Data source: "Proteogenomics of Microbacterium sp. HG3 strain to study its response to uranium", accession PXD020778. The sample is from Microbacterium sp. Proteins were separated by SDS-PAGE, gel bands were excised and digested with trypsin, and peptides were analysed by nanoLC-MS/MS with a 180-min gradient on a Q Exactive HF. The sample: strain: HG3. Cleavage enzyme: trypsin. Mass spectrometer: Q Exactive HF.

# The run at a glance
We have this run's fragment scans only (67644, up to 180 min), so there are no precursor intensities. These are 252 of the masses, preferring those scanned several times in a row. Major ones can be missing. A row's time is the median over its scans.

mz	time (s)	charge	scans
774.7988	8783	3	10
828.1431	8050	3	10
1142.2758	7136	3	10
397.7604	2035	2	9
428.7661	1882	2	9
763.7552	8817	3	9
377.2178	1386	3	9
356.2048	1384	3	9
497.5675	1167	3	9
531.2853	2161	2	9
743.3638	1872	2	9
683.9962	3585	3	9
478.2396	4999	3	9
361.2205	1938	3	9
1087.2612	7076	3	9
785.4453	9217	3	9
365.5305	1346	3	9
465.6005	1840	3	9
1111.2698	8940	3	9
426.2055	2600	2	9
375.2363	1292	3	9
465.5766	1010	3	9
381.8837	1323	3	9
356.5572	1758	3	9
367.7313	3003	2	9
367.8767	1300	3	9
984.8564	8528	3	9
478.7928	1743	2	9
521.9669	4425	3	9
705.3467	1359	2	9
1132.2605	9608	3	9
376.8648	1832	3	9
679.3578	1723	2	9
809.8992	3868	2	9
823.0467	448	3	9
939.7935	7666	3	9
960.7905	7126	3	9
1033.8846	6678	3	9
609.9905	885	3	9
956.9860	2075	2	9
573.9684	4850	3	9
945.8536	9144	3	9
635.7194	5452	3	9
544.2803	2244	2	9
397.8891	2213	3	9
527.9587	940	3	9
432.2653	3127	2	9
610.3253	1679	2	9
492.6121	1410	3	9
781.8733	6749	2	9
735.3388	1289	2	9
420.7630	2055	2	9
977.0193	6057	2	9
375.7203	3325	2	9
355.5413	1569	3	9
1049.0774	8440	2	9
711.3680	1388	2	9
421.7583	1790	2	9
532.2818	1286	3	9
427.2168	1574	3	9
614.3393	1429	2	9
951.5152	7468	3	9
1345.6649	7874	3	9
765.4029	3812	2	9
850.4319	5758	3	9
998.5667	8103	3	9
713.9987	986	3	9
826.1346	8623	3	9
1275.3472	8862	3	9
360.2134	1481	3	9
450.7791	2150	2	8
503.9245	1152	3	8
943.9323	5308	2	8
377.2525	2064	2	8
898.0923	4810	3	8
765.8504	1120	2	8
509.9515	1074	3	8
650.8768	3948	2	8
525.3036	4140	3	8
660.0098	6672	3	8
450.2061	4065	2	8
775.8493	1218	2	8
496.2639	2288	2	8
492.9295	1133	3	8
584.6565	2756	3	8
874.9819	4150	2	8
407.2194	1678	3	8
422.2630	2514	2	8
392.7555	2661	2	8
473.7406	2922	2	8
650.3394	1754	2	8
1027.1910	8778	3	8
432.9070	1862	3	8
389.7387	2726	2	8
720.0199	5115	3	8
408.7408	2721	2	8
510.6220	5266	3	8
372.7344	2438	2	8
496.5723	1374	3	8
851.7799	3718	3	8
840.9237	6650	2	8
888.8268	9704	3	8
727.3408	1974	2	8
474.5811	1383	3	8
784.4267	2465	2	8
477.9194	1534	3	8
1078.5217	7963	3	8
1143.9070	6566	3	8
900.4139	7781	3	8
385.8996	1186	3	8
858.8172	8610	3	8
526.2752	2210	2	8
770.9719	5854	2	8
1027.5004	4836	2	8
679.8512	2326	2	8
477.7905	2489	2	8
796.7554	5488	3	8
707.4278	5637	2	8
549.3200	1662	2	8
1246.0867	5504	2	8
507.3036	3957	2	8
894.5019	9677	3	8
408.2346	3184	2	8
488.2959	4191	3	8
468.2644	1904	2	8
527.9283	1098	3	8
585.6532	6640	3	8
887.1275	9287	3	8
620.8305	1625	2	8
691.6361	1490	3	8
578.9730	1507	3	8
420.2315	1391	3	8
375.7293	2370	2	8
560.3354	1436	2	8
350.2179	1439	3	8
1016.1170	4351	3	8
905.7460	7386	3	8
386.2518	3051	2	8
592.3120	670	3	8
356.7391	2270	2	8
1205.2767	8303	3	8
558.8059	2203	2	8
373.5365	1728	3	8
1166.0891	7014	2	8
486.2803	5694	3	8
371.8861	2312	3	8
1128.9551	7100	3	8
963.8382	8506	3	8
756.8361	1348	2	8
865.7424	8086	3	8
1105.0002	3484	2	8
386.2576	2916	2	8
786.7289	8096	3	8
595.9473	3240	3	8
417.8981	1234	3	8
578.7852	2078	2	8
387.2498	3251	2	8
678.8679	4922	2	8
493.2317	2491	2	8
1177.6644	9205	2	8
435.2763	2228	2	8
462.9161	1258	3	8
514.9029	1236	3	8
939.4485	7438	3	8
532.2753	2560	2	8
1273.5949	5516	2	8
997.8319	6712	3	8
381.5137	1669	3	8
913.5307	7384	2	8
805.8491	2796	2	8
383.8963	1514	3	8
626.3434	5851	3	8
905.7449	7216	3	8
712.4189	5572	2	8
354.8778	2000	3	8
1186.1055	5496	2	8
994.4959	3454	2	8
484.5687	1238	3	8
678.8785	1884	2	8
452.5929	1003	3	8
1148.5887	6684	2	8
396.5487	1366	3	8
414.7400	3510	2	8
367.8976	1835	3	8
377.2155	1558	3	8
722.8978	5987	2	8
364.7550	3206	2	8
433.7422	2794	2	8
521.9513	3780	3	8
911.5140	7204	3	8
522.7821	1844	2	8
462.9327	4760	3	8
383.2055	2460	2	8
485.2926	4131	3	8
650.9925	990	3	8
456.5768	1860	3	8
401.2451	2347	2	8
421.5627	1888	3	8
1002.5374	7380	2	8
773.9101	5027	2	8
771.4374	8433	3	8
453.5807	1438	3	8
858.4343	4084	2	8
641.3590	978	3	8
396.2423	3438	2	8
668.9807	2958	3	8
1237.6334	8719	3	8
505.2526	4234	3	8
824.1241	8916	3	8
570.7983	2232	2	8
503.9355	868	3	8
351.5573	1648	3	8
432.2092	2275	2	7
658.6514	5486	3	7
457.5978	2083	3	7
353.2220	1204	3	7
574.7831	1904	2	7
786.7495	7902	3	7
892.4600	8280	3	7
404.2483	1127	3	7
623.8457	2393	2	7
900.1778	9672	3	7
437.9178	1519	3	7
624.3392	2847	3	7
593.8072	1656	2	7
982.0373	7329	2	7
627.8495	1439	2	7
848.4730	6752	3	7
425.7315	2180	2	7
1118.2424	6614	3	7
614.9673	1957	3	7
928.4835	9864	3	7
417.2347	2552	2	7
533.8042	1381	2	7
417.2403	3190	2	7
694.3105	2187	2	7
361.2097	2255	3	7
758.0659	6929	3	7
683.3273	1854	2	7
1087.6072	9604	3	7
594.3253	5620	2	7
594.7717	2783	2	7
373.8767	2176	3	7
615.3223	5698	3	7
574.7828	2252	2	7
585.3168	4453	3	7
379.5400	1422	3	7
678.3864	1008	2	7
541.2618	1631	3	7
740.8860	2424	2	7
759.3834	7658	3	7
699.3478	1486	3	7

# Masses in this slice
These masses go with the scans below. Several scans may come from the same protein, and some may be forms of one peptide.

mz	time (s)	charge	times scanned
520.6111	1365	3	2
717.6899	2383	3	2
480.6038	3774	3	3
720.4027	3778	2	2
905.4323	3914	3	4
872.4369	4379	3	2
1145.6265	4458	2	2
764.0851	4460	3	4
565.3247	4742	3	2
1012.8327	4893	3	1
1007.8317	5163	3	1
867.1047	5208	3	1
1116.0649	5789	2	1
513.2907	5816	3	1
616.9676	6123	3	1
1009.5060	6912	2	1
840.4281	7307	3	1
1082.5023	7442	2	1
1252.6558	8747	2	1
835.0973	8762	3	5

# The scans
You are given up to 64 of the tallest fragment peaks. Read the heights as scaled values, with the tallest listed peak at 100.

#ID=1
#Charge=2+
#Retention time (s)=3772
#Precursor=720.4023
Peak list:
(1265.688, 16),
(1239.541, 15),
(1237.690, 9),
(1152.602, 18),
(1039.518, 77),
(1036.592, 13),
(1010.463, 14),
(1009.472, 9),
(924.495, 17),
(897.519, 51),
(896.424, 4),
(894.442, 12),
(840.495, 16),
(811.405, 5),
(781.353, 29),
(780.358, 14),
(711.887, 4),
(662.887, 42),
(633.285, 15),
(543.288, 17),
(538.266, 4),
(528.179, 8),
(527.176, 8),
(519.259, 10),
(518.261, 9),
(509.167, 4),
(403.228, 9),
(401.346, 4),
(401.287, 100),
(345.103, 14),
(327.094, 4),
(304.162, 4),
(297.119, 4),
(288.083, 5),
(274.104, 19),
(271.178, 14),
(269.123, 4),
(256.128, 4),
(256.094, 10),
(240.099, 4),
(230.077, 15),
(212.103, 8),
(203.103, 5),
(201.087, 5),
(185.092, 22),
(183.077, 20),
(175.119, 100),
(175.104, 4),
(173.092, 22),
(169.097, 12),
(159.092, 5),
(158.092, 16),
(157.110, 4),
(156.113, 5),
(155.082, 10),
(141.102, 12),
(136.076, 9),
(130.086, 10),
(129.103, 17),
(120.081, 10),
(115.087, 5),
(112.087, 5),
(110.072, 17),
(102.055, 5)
Proposed sequence: DGTLRGPNLDLLR
Confidence: fairly confident
Not ruled out: DGTLRGPNIDLLR [doubtful]
The I/L forms fit the peaks equally well.
Interpreted peaks (top candidate): 175.119 y1 | 401.287 y3 | 1039.518 b10 | 897.519 y8 | 662.887 y12++ | 274.104 b3 | 1152.602 b11 | 924.495 b9 | 543.288 b5 | 158.092 y1-NH3 | 840.495 y7 | 1265.688 b12 | 271.178 y2-NH3 | 1036.592 y9-NH3 | 256.094 b3-H2O | 155.082 internal GP | 1237.690 a12 | 212.103 internal PN | 112.087 imm(R-NH3) | 811.405 b8 | 157.110 y1-H2O | 269.123 internal GPN | 711.887 parent-NH3++
Another precursor seems to contribute: EAGGDDLFDDVER [z=2] - 201.087 b2 | 304.162 y2 | 403.228 y3 | 518.261 y4 | 633.285 y5 | 780.358 y6

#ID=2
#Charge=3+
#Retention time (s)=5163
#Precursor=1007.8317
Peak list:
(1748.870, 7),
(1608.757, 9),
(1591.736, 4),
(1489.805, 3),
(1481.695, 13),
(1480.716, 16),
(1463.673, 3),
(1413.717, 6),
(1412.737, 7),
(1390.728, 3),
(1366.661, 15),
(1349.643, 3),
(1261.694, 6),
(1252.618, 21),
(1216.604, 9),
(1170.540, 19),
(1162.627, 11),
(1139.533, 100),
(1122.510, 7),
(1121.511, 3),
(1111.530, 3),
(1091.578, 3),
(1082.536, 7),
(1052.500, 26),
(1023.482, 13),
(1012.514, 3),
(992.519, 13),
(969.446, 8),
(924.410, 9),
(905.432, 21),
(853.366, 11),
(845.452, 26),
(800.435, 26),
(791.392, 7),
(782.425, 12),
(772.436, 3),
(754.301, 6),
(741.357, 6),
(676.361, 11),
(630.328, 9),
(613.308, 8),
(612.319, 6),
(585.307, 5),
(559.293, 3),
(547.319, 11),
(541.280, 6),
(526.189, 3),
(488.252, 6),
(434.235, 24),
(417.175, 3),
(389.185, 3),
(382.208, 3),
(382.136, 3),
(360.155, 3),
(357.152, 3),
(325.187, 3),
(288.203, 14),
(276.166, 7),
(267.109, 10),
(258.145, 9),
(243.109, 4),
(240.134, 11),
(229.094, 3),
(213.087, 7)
Proposed sequence: EKMVAAGLPDFGPVQNNISFNDEIGTTR selected as M+1
Confidence: fairly confident
Interpreted peaks: 1139.533 y10 | 1052.500 y9 | 800.435 b8 | 434.235 y4 | 905.432 y8 | 1252.618 y11 | 1480.716 y13 | 1366.661 y12 | 782.425 b8-H2O | 240.134 b2-H2O | 676.361 y6 | 547.319 y5 | 630.328 b6 | 1608.757 y14 | 258.145 b2 | 1216.604 b12 | 613.308 b6-NH3 | 1122.510 y10-NH3 | 276.166 y2 | 1412.737 b14 | 791.392 y7 | 213.087 internal PD | 612.319 b6-H2O | 488.252 b4 | 541.280 b5-H2O | 243.109 internal QN | 1591.736 y14-NH3 | 229.094 internal NN | 772.436 a8 | 360.155 internal PDF | 417.175 internal PDFG | 325.187 internal PVQ | 1012.514 b10 | 357.152 internal QNN | 559.293 b5 | 1463.673 y13-NH3 | 1121.511 y10-H2O | 389.185 b3 | 382.208 internal GPVQ | 1349.643 y12-NH3

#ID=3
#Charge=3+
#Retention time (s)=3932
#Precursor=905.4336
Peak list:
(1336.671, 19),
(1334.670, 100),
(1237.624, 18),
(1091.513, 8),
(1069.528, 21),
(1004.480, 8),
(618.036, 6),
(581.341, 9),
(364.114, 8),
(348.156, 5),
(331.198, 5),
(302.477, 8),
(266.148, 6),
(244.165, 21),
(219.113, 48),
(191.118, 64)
Proposed sequence: AFETGAGGAAASM(ox)ELPPAPEFDHISPK
Confidence: fairly confident
Interpreted peaks: 1334.670 y12 | 191.118 a2 | 219.113 b2 | 1069.528 y9 | 244.165 y2 | 1237.624 y11 | 581.341 y5 | 266.148 internal PPA | 331.198 y3 | 348.156 b3

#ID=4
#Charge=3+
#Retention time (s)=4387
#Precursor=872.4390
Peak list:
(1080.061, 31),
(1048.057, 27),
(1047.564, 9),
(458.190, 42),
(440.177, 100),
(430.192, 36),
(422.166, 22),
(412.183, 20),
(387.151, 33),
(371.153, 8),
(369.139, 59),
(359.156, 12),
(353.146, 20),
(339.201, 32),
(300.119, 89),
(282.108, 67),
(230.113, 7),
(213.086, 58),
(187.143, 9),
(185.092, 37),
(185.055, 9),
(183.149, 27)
Proposed sequence: SPDSAPLQVM(ox)AC(cam)ENAIGATELLRR
Confidence: tentative
Interpreted peaks: 440.177 b5-H2O | 300.119 b3 | 282.108 b3-H2O | 369.139 b4-H2O | 213.086 internal PD | 458.190 b5 | 185.092 b2 | 430.192 a5 | 387.151 b4 | 339.201 internal PLQ | 359.156 a4 | 371.153 internal PDSA | 230.113 internal GAT

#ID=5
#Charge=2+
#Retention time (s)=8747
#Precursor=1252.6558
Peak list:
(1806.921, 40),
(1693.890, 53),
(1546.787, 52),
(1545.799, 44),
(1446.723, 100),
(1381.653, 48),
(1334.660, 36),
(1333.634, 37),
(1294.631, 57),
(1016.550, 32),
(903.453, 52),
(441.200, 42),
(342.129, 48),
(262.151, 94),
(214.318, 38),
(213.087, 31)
Proposed sequence: AVSPDEVLFVIDAMIGQDAVNTAK selected as M+1
Confidence: tentative
Interpreted peaks: 1446.723 y14 | 903.453 y9 | 342.129 internal PDE | 1545.799 y15 | 441.200 internal PDEV | 1333.634 y13 | 1016.550 y10

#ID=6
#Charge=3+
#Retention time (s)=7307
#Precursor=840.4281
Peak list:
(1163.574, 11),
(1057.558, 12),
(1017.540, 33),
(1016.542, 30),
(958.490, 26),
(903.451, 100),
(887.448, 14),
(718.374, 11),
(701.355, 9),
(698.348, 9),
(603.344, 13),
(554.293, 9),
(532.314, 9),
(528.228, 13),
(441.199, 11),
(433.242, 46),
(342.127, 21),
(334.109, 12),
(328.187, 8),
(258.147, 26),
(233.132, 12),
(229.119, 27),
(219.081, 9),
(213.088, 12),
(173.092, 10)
Proposed sequence: AVSPDEVLFVIDAM(ox)IGQDAVNTAK
Confidence: fairly confident
Interpreted peaks: 903.451 y9 | 433.242 y4 | 1017.540 y10 isotope | 1016.542 y10 | 229.119 internal EV | 258.147 b3 | 958.490 b9 | 603.344 y6 | 213.088 internal PD | 334.109 internal DAM(ox) | 1057.558 b10 | 441.199 internal PDEV | 718.374 y7 | 1163.574 y11 | 173.092 internal TA | 532.314 y5 | 701.355 y7-NH3 | 698.348 b7 | 219.081 internal AM(ox) | 328.187 internal VID

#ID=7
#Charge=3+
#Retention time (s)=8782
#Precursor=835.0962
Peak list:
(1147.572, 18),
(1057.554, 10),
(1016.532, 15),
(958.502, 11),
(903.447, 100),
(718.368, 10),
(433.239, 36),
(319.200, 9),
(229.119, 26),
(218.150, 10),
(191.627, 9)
Relative to scan 6, this peptide measures about 16.00 Da lighter. Shared peaks include scan 6's b9, b10, y4, y7, y9 and y10. Shifted by that mass: that scan's y11 to 1147.572.
Proposed sequence: AVSPDEVLFVIDAMIGQDAVNTAK
Confidence: fairly confident
Interpreted peaks: 903.447 y9 | 433.239 y4 | 229.119 internal EV | 1147.572 y11 | 1016.532 y10 | 958.502 b9 | 1057.554 b10 | 718.368 y7 | 218.150 y2 | 319.200 y3

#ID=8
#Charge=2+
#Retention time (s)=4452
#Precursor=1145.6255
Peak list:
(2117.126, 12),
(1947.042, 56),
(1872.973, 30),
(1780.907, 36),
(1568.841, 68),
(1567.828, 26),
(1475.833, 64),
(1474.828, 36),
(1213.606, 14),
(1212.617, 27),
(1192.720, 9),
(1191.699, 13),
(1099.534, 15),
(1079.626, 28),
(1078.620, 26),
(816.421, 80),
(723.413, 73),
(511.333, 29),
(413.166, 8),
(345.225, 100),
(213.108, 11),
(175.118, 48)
Proposed sequence: VLAARPDLLELPADEQVDVAR
Confidence: fairly confident
Interpreted peaks: 345.225 y3 | 816.421 y7 | 723.413 b7 | 1475.833 b14 isotope | 175.118 y1 | 1474.828 b14 | 511.333 b5 | 1079.626 b10 isotope | 1212.617 y11 | 1078.620 b10 | 1567.828 y14 | 1099.534 y10 | 1191.699 b11 | 413.166 internal PADE

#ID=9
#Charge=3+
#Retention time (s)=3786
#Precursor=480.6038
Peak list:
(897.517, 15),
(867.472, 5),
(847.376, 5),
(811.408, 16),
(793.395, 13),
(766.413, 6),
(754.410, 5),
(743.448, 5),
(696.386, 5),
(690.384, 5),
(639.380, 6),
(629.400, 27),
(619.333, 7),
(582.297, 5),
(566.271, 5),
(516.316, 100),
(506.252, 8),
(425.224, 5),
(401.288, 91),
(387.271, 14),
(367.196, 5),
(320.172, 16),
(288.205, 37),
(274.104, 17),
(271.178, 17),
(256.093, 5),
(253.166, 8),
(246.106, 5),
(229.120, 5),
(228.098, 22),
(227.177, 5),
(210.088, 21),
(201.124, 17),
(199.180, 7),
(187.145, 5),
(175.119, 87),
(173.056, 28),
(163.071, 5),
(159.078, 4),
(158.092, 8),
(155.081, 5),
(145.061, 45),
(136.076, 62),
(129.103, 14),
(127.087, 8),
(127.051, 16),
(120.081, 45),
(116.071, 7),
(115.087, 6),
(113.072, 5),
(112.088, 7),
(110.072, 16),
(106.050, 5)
Same neutral mass as scan 1, in a different charge state and at about the same time. Recurring here: that scan's b3, b8, y1, y3 and y8.
Proposed sequence: DGTLRGPNLDLLR
Confidence: fairly confident
Not ruled out: DGTLRGPNIDLLR [doubtful]
The I/L forms fit the peaks equally well.
Interpreted peaks (top candidate): 516.316 y4 | 401.288 y3 | 175.119 y1 | 145.061 a2 | 288.205 y2 | 173.056 b2 | 629.400 y5 | 271.178 y2-NH3 | 274.104 b3 | 201.124 internal LD-CO | 811.408 b8 | 897.517 y8 | 793.395 b8-H2O | 158.092 y1-NH3 | 127.087 internal GP-CO | 112.088 imm(R-NH3) | 199.180 internal LL-CO | 155.081 internal GP | 582.297 b6-H2O | 246.106 a3 | 227.177 internal LL | 229.120 internal LD | 256.093 b3-H2O | 425.224 internal RGPN | 743.448 y6 | 159.078 internal GT

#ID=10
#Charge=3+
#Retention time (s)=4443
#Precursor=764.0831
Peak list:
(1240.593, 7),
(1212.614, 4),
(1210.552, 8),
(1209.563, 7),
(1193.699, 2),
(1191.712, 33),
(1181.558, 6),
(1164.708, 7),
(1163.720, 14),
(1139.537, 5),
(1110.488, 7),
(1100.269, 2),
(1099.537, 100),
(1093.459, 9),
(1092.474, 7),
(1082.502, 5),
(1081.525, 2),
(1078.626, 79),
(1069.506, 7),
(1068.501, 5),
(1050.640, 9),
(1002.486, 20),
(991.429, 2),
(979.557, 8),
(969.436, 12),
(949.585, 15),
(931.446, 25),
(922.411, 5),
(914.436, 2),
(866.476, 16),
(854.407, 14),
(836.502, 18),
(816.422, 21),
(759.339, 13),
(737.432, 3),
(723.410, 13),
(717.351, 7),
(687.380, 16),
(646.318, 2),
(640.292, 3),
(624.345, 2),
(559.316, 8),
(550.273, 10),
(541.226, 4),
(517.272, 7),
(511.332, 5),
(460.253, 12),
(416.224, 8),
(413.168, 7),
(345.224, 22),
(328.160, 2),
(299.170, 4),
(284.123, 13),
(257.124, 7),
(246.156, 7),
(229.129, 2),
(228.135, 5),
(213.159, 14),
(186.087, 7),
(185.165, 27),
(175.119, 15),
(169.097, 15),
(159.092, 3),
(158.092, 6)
Same neutral mass as scan 8, at another charge and at about the same time. The peaks in common include scan 8's b7, b10, b11, y1, y3, y7, y10 and y11.
Proposed sequence: VLAARPDLLELPADEQVDVAR
Confidence: confident
Interpreted peaks: 1099.537 y10 | 1078.626 b10 | 1191.712 b11 | 185.165 a2 | 931.446 y8 | 345.224 y3 | 816.422 y7 | 1002.486 y9 | 836.502 b8 | 687.380 y6 | 866.476 b16++ | 949.585 b9 | 169.097 internal PA | 175.119 y1 | 1163.720 a11 | 213.159 b2 | 284.123 internal PAD | 723.410 b7 | 460.253 y4 | 550.273 y10++ | 559.316 y5 | 246.156 y2 | 413.168 internal PADE | 158.092 y1-NH3 | 511.332 b5 | 1082.502 y10-NH3 | 228.135 internal QV | 541.226 internal PADEQ | 1212.614 y11 | 640.292 internal PADEQV | 229.129 y2-NH3 | 1081.525 y10-H2O

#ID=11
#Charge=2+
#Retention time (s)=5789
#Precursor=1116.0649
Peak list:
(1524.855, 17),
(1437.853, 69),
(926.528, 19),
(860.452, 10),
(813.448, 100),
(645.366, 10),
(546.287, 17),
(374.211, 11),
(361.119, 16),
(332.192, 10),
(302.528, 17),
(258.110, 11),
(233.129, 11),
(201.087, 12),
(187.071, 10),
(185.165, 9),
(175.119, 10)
Proposed sequence: MNDFAQSPSLTLLPAVDVAGGK
Confidence: fairly confident
Interpreted peaks: 813.448 y9 | 1437.853 y15 | 926.528 y10 | 546.287 y6 | 1524.855 y16 | 361.119 b3 | 645.366 y7 | 332.192 y4

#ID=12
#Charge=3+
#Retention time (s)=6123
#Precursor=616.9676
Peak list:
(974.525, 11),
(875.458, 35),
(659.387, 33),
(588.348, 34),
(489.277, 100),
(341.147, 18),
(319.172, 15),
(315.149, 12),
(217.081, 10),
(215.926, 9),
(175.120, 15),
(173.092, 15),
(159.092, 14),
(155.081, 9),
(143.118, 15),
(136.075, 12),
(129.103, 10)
Proposed sequence: EASAMWQAVTDAVGISGR
Confidence: fairly confident
Interpreted peaks: 489.277 y5 | 875.458 y9 | 588.348 y6 | 659.387 y7 | 341.147 b4-H2O | 319.172 y3 | 173.092 a2 | 175.120 y1 | 159.092 imm(W) | 974.525 y10 | 217.081 internal TD

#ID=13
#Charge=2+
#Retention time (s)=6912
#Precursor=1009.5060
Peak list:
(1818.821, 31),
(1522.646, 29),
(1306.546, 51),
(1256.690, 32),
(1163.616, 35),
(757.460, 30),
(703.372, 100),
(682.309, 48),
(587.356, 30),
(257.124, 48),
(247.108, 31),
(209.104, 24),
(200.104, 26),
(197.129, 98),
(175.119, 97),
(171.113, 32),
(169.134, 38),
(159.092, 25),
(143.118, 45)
Proposed sequence: none found

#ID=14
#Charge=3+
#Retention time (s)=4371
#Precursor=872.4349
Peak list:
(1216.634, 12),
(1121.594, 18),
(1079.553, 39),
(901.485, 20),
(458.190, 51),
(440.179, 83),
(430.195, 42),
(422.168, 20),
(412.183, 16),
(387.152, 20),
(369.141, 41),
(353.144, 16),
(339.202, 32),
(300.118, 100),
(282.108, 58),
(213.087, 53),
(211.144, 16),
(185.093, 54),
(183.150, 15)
Proposed sequence: SPDSAPLQVM(ox)AC(cam)ENAIGATELLRR
Confidence: tentative
Interpreted peaks: 300.118 b3 | 440.179 b5-H2O | 282.108 b3-H2O | 185.093 b2 | 213.087 internal PD | 458.190 b5 | 430.195 a5 | 369.141 b4-H2O | 1079.553 y19++ | 339.202 internal PLQ | 387.152 b4 | 211.144 internal PL | 183.150 internal PL-CO

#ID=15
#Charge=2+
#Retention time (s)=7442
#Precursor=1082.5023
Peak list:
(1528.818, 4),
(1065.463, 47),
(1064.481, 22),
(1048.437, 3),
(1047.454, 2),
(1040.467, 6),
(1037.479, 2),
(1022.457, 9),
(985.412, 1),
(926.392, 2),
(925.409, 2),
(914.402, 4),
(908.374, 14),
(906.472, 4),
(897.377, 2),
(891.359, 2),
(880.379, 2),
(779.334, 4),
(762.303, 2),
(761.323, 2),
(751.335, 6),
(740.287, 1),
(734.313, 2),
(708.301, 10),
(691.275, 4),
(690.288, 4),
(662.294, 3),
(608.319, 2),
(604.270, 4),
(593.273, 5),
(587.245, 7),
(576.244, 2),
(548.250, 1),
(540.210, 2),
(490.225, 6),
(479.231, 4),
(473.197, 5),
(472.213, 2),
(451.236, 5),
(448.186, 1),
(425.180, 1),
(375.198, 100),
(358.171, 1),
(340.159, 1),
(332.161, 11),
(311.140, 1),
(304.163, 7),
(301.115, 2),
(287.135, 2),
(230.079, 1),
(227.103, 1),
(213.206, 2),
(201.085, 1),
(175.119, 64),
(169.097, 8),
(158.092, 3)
Proposed sequence: not identified

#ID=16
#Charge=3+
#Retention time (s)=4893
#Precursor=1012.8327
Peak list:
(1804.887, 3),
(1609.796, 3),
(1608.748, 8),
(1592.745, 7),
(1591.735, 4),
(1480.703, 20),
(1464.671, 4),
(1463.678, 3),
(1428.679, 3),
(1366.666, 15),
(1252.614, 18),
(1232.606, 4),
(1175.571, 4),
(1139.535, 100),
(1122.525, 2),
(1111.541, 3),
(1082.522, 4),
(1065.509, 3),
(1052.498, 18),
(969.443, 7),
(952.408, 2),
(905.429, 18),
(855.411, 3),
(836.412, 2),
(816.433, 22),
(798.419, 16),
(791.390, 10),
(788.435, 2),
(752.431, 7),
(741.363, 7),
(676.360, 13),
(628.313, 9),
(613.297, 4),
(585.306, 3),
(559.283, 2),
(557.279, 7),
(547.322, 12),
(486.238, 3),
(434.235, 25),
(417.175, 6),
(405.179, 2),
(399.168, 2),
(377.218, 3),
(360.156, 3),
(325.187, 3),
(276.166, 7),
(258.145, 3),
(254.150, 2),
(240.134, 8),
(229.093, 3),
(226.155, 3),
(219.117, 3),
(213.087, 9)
Proposed sequence: EKM(ox)VAAGLPDFGPVQNNISFNDEIGTTR
Confidence: confident
Interpreted peaks: 1139.535 y10 | 434.235 y4 | 816.433 b8 | 1480.703 y13 | 905.429 y8 | 1252.614 y11 | 1052.498 y9 | 798.419 b8-H2O | 1366.666 y12 | 676.360 y6 | 547.322 y5 | 791.390 y7 | 213.087 internal PD | 628.313 b6-H2O | 240.134 b2-H2O | 1608.748 y14 | 557.279 b5-H2O | 1592.745 y14-NH3 isotope | 276.166 y2 | 752.431 b8-CH4SO | 417.175 internal PDFG | 1232.606 b12 | 1175.571 b11 | 1591.735 y14-NH3 | 1464.671 y13-NH3 isotope | 613.297 internal PDFGPV | 486.238 b4-H2O | 360.156 internal PDF | 1463.678 y13-NH3 | 229.093 internal NN | 1804.887 y16 | 377.218 y3 | 325.187 internal PVQ | 258.145 b2 | 254.150 internal GPV | 788.435 a8 | 405.179 b3

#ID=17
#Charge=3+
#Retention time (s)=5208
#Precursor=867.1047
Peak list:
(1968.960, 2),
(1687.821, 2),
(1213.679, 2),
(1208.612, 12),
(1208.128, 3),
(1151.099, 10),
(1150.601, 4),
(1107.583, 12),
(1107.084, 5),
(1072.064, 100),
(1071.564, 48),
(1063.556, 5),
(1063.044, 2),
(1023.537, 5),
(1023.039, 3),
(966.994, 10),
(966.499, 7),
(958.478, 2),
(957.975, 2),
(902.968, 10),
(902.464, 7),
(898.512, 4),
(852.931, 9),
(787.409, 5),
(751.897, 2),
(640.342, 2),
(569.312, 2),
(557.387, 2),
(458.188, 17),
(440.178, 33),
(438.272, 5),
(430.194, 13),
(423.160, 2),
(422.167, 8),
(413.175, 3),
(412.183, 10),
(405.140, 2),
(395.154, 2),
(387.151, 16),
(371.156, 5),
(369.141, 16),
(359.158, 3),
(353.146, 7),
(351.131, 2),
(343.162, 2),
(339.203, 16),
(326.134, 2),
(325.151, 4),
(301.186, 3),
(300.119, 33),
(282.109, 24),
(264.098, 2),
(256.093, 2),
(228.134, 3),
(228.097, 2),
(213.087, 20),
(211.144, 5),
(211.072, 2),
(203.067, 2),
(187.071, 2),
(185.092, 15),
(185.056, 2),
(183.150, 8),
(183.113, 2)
Proposed sequence: SPDSAPLQVMAC(cam)ENAIGATELLRR
Confidence: confident
Interpreted peaks: 1072.064 y19++ isotope | 1071.564 y19++ | 440.178 b5-H2O | 300.119 b3 | 282.109 b3-H2O | 213.087 internal PD | 458.188 b5 | 369.141 b4-H2O | 339.203 internal PLQ | 387.151 b4 | 185.092 b2 | 430.194 a5 | 1107.583 y20++ isotope | 1151.099 y21++ isotope | 966.994 y17++ isotope | 902.968 y16++ isotope | 852.931 y15++ | 183.150 internal PL-CO | 902.464 y16++ | 966.499 y17++ | 438.272 internal PLQV | 371.156 internal PDSA | 211.144 internal PL | 1023.537 y18++ isotope | 787.409 y14++ | 1063.556 y19-NH3++ isotope | 1107.084 y20++ | 1150.601 y21++ | 898.512 y8-NH3 | 1023.039 y18++ | 359.158 a4 | 228.134 internal QV | 958.478 y17-NH3++ isotope | 1063.044 y19-NH3++ | 751.897 y13++ | 203.067 internal DS | 557.387 y4 | 185.056 internal DS-H2O | 569.312 internal PLQVM | 1687.821 y15-NH3 | 957.975 y17-NH3++

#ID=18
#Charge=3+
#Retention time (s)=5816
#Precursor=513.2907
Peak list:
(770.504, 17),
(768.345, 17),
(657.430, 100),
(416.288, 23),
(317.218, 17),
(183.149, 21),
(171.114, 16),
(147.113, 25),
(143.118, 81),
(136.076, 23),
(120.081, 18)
Proposed sequence: AVGGPAEDALGALVGLK
Confidence: fairly confident
Interpreted peaks: 657.430 y7 | 143.118 a2 | 147.113 y1 | 416.288 y4 | 317.218 y3 | 768.345 b9 | 770.504 y8 | 171.114 b2

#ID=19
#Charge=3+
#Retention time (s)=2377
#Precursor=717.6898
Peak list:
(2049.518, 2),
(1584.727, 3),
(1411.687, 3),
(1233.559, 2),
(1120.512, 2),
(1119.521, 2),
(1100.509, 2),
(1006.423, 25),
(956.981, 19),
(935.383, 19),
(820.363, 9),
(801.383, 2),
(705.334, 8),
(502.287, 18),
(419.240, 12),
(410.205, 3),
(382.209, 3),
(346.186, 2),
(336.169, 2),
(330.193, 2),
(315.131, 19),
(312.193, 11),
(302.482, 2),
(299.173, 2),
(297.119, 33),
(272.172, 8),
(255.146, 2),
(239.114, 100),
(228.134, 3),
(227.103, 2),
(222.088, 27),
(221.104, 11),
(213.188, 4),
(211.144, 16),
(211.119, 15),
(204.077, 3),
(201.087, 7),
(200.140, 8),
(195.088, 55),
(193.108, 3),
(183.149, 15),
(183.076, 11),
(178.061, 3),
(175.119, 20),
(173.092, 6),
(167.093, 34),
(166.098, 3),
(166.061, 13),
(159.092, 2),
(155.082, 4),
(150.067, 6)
Proposed sequence: THPLTPAAAWTQMQDGNRR
Confidence: fairly confident
Interpreted peaks: 239.114 b2 | 175.119 y1 | 956.981 y17++ | 502.287 y4 | 211.119 a2 | 221.104 b2-H2O | 312.193 internal PLT | 1584.727 y14-NH3 | 801.383 y14++ | 336.169 b3 | 159.092 imm(W)
Another precursor seems to contribute: EANLADDNGDFPR [z=2] - 201.087 b2 | 272.172 y2 | 315.131 b3 | 419.240 y3 | 705.334 y6 | 820.363 y7 | 935.383 y8 | 1006.423 y9 | 1233.559 y11

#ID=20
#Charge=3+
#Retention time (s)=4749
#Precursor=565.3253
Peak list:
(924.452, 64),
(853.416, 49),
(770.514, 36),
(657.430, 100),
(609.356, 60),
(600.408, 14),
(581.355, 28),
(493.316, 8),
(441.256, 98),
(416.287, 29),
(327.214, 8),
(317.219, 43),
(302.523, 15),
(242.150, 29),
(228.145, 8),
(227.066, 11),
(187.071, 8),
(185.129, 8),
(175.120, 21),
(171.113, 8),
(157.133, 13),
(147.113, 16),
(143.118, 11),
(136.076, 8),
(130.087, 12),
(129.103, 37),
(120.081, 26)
Relative to scan 18, this peptide measures about 156.10 Da heavier. Recurring here: scan 18's y1, y3, y4, y7 and y8. Moved by the same mass: scan 18's b2 to 327.214 (b3 here), b9 to 924.452 (b10 here).
Proposed sequence: RAVGGPAEDALGALVGLK
Confidence: confident
Interpreted peaks: 657.430 y7 | 441.256 b5 | 924.452 b10 | 853.416 b9 | 317.219 y3 | 129.103 y1-H2O | 770.514 y8 | 242.150 internal ALG | 416.287 y4 | 147.113 y1 | 600.408 y6 | 157.133 internal AL-CO | 130.087 y1-NH3 | 143.118 internal AV-CO | 171.113 internal AV | 327.214 b3 | 185.129 internal AL | 228.145 b2 | 187.071 internal DA

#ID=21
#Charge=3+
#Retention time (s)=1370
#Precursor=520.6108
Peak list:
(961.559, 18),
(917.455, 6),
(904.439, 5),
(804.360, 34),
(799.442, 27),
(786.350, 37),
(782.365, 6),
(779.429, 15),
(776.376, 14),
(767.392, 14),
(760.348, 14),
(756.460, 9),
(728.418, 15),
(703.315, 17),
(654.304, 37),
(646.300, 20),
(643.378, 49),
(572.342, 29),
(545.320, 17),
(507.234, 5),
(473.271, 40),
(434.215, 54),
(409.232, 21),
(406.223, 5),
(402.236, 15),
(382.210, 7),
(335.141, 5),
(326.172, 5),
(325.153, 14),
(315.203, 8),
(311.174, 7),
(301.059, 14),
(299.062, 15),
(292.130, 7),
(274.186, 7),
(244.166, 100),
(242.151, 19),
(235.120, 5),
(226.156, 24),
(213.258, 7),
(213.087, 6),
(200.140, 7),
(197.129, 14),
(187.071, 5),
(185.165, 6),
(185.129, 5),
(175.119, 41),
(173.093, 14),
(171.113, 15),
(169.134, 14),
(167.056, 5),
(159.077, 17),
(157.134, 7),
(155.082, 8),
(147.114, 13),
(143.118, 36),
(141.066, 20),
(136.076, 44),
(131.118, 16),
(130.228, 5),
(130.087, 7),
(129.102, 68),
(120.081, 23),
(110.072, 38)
Proposed sequence: RYNPDGTIAVASAPK
Confidence: confident
Interpreted peaks: 244.166 y2 | 129.102 y1-H2O | 434.215 b3 | 643.378 y7 | 136.076 imm(Y) | 473.271 y5 | 786.350 b7-H2O | 143.118 internal AV-CO | 804.360 b7 | 572.342 y6 | 226.156 y2-H2O | 646.300 b5 | 141.066 internal GT-H2O | 242.151 internal AVA | 159.077 internal GT | 703.315 b6 | 171.113 internal AV | 402.236 y4 | 147.114 y1 | 756.460 y8 | 315.203 y3 | 157.134 internal IA-CO | 130.087 y1-NH3 | 213.087 internal PD | 917.455 b8 | 406.223 a3 | 185.129 internal IA
Another precursor seems to contribute: LRQFPHQFSGGMR [z=3] - 175.119 y1 | 507.234 y5 | 545.320 b4 | 654.304 y6 | 779.429 b6 | 782.365 y7

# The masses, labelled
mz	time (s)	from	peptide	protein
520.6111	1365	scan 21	RYNPDGTIAVASAPK	-
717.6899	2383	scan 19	THPLTPAAAWTQMQDGNRR	-
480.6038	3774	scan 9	DGTLRGPNLDLLR	a variant or close relative of hisA
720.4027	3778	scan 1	DGTLRGPNLDLLR	a variant or close relative of hisA
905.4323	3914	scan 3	AFETGAGGAAASM(ox)ELPPAPEFDHISPK	-
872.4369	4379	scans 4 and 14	SPDSAPLQVM(ox)AC(cam)ENAIGATELLRR (uncertain)	-
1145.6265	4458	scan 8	VLAARPDLLELPADEQVDVAR	-
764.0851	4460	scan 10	VLAARPDLLELPADEQVDVAR	-
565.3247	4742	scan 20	RAVGGPAEDALGALVGLK	Zinc-dependent metalloprotease (A0AAJ5SHG7)
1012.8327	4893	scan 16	EKM(ox)VAAGLPDFGPVQNNISFNDEIGTTR	-
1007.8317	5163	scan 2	EKMVAAGLPDFGPVQNNISFNDEIGTTR selected as M+1	-
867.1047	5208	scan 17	SPDSAPLQVMAC(cam)ENAIGATELLRR	-
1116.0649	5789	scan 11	MNDFAQSPSLTLLPAVDVAGGK	hisA
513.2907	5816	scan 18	AVGGPAEDALGALVGLK	Zinc-dependent metalloprotease (A0AAJ5SHG7)
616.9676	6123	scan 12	EASAMWQAVTDAVGISGR	Zinc-dependent metalloprotease (A0AAJ5SHG7)
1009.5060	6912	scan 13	unassigned	-
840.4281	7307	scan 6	AVSPDEVLFVIDAM(ox)IGQDAVNTAK	-
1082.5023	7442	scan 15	unassigned	-
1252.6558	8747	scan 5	AVSPDEVLFVIDAMIGQDAVNTAK selected as M+1 (uncertain)	-
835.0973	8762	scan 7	AVSPDEVLFVIDAMIGQDAVNTAK	-

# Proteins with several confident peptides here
- Scans 1, 9 and 11: 2 peptides of 1-(5-phosphoribosyl)-5-[(5-phosphoribosylamino)methylideneamino] imidazole-4-carboxamide isomerase (hisA, A0A4Y4B3E9, Microbacterium maritypicum) or of its close relatives.
- Scans 12, 18 and 20: 3 peptides of Zinc-dependent metalloprotease (PWF71_10885, A0AAJ5SHG7, Microbacterium maritypicum). These scans cover residues 347-364 and 372-389 of its 469 residues.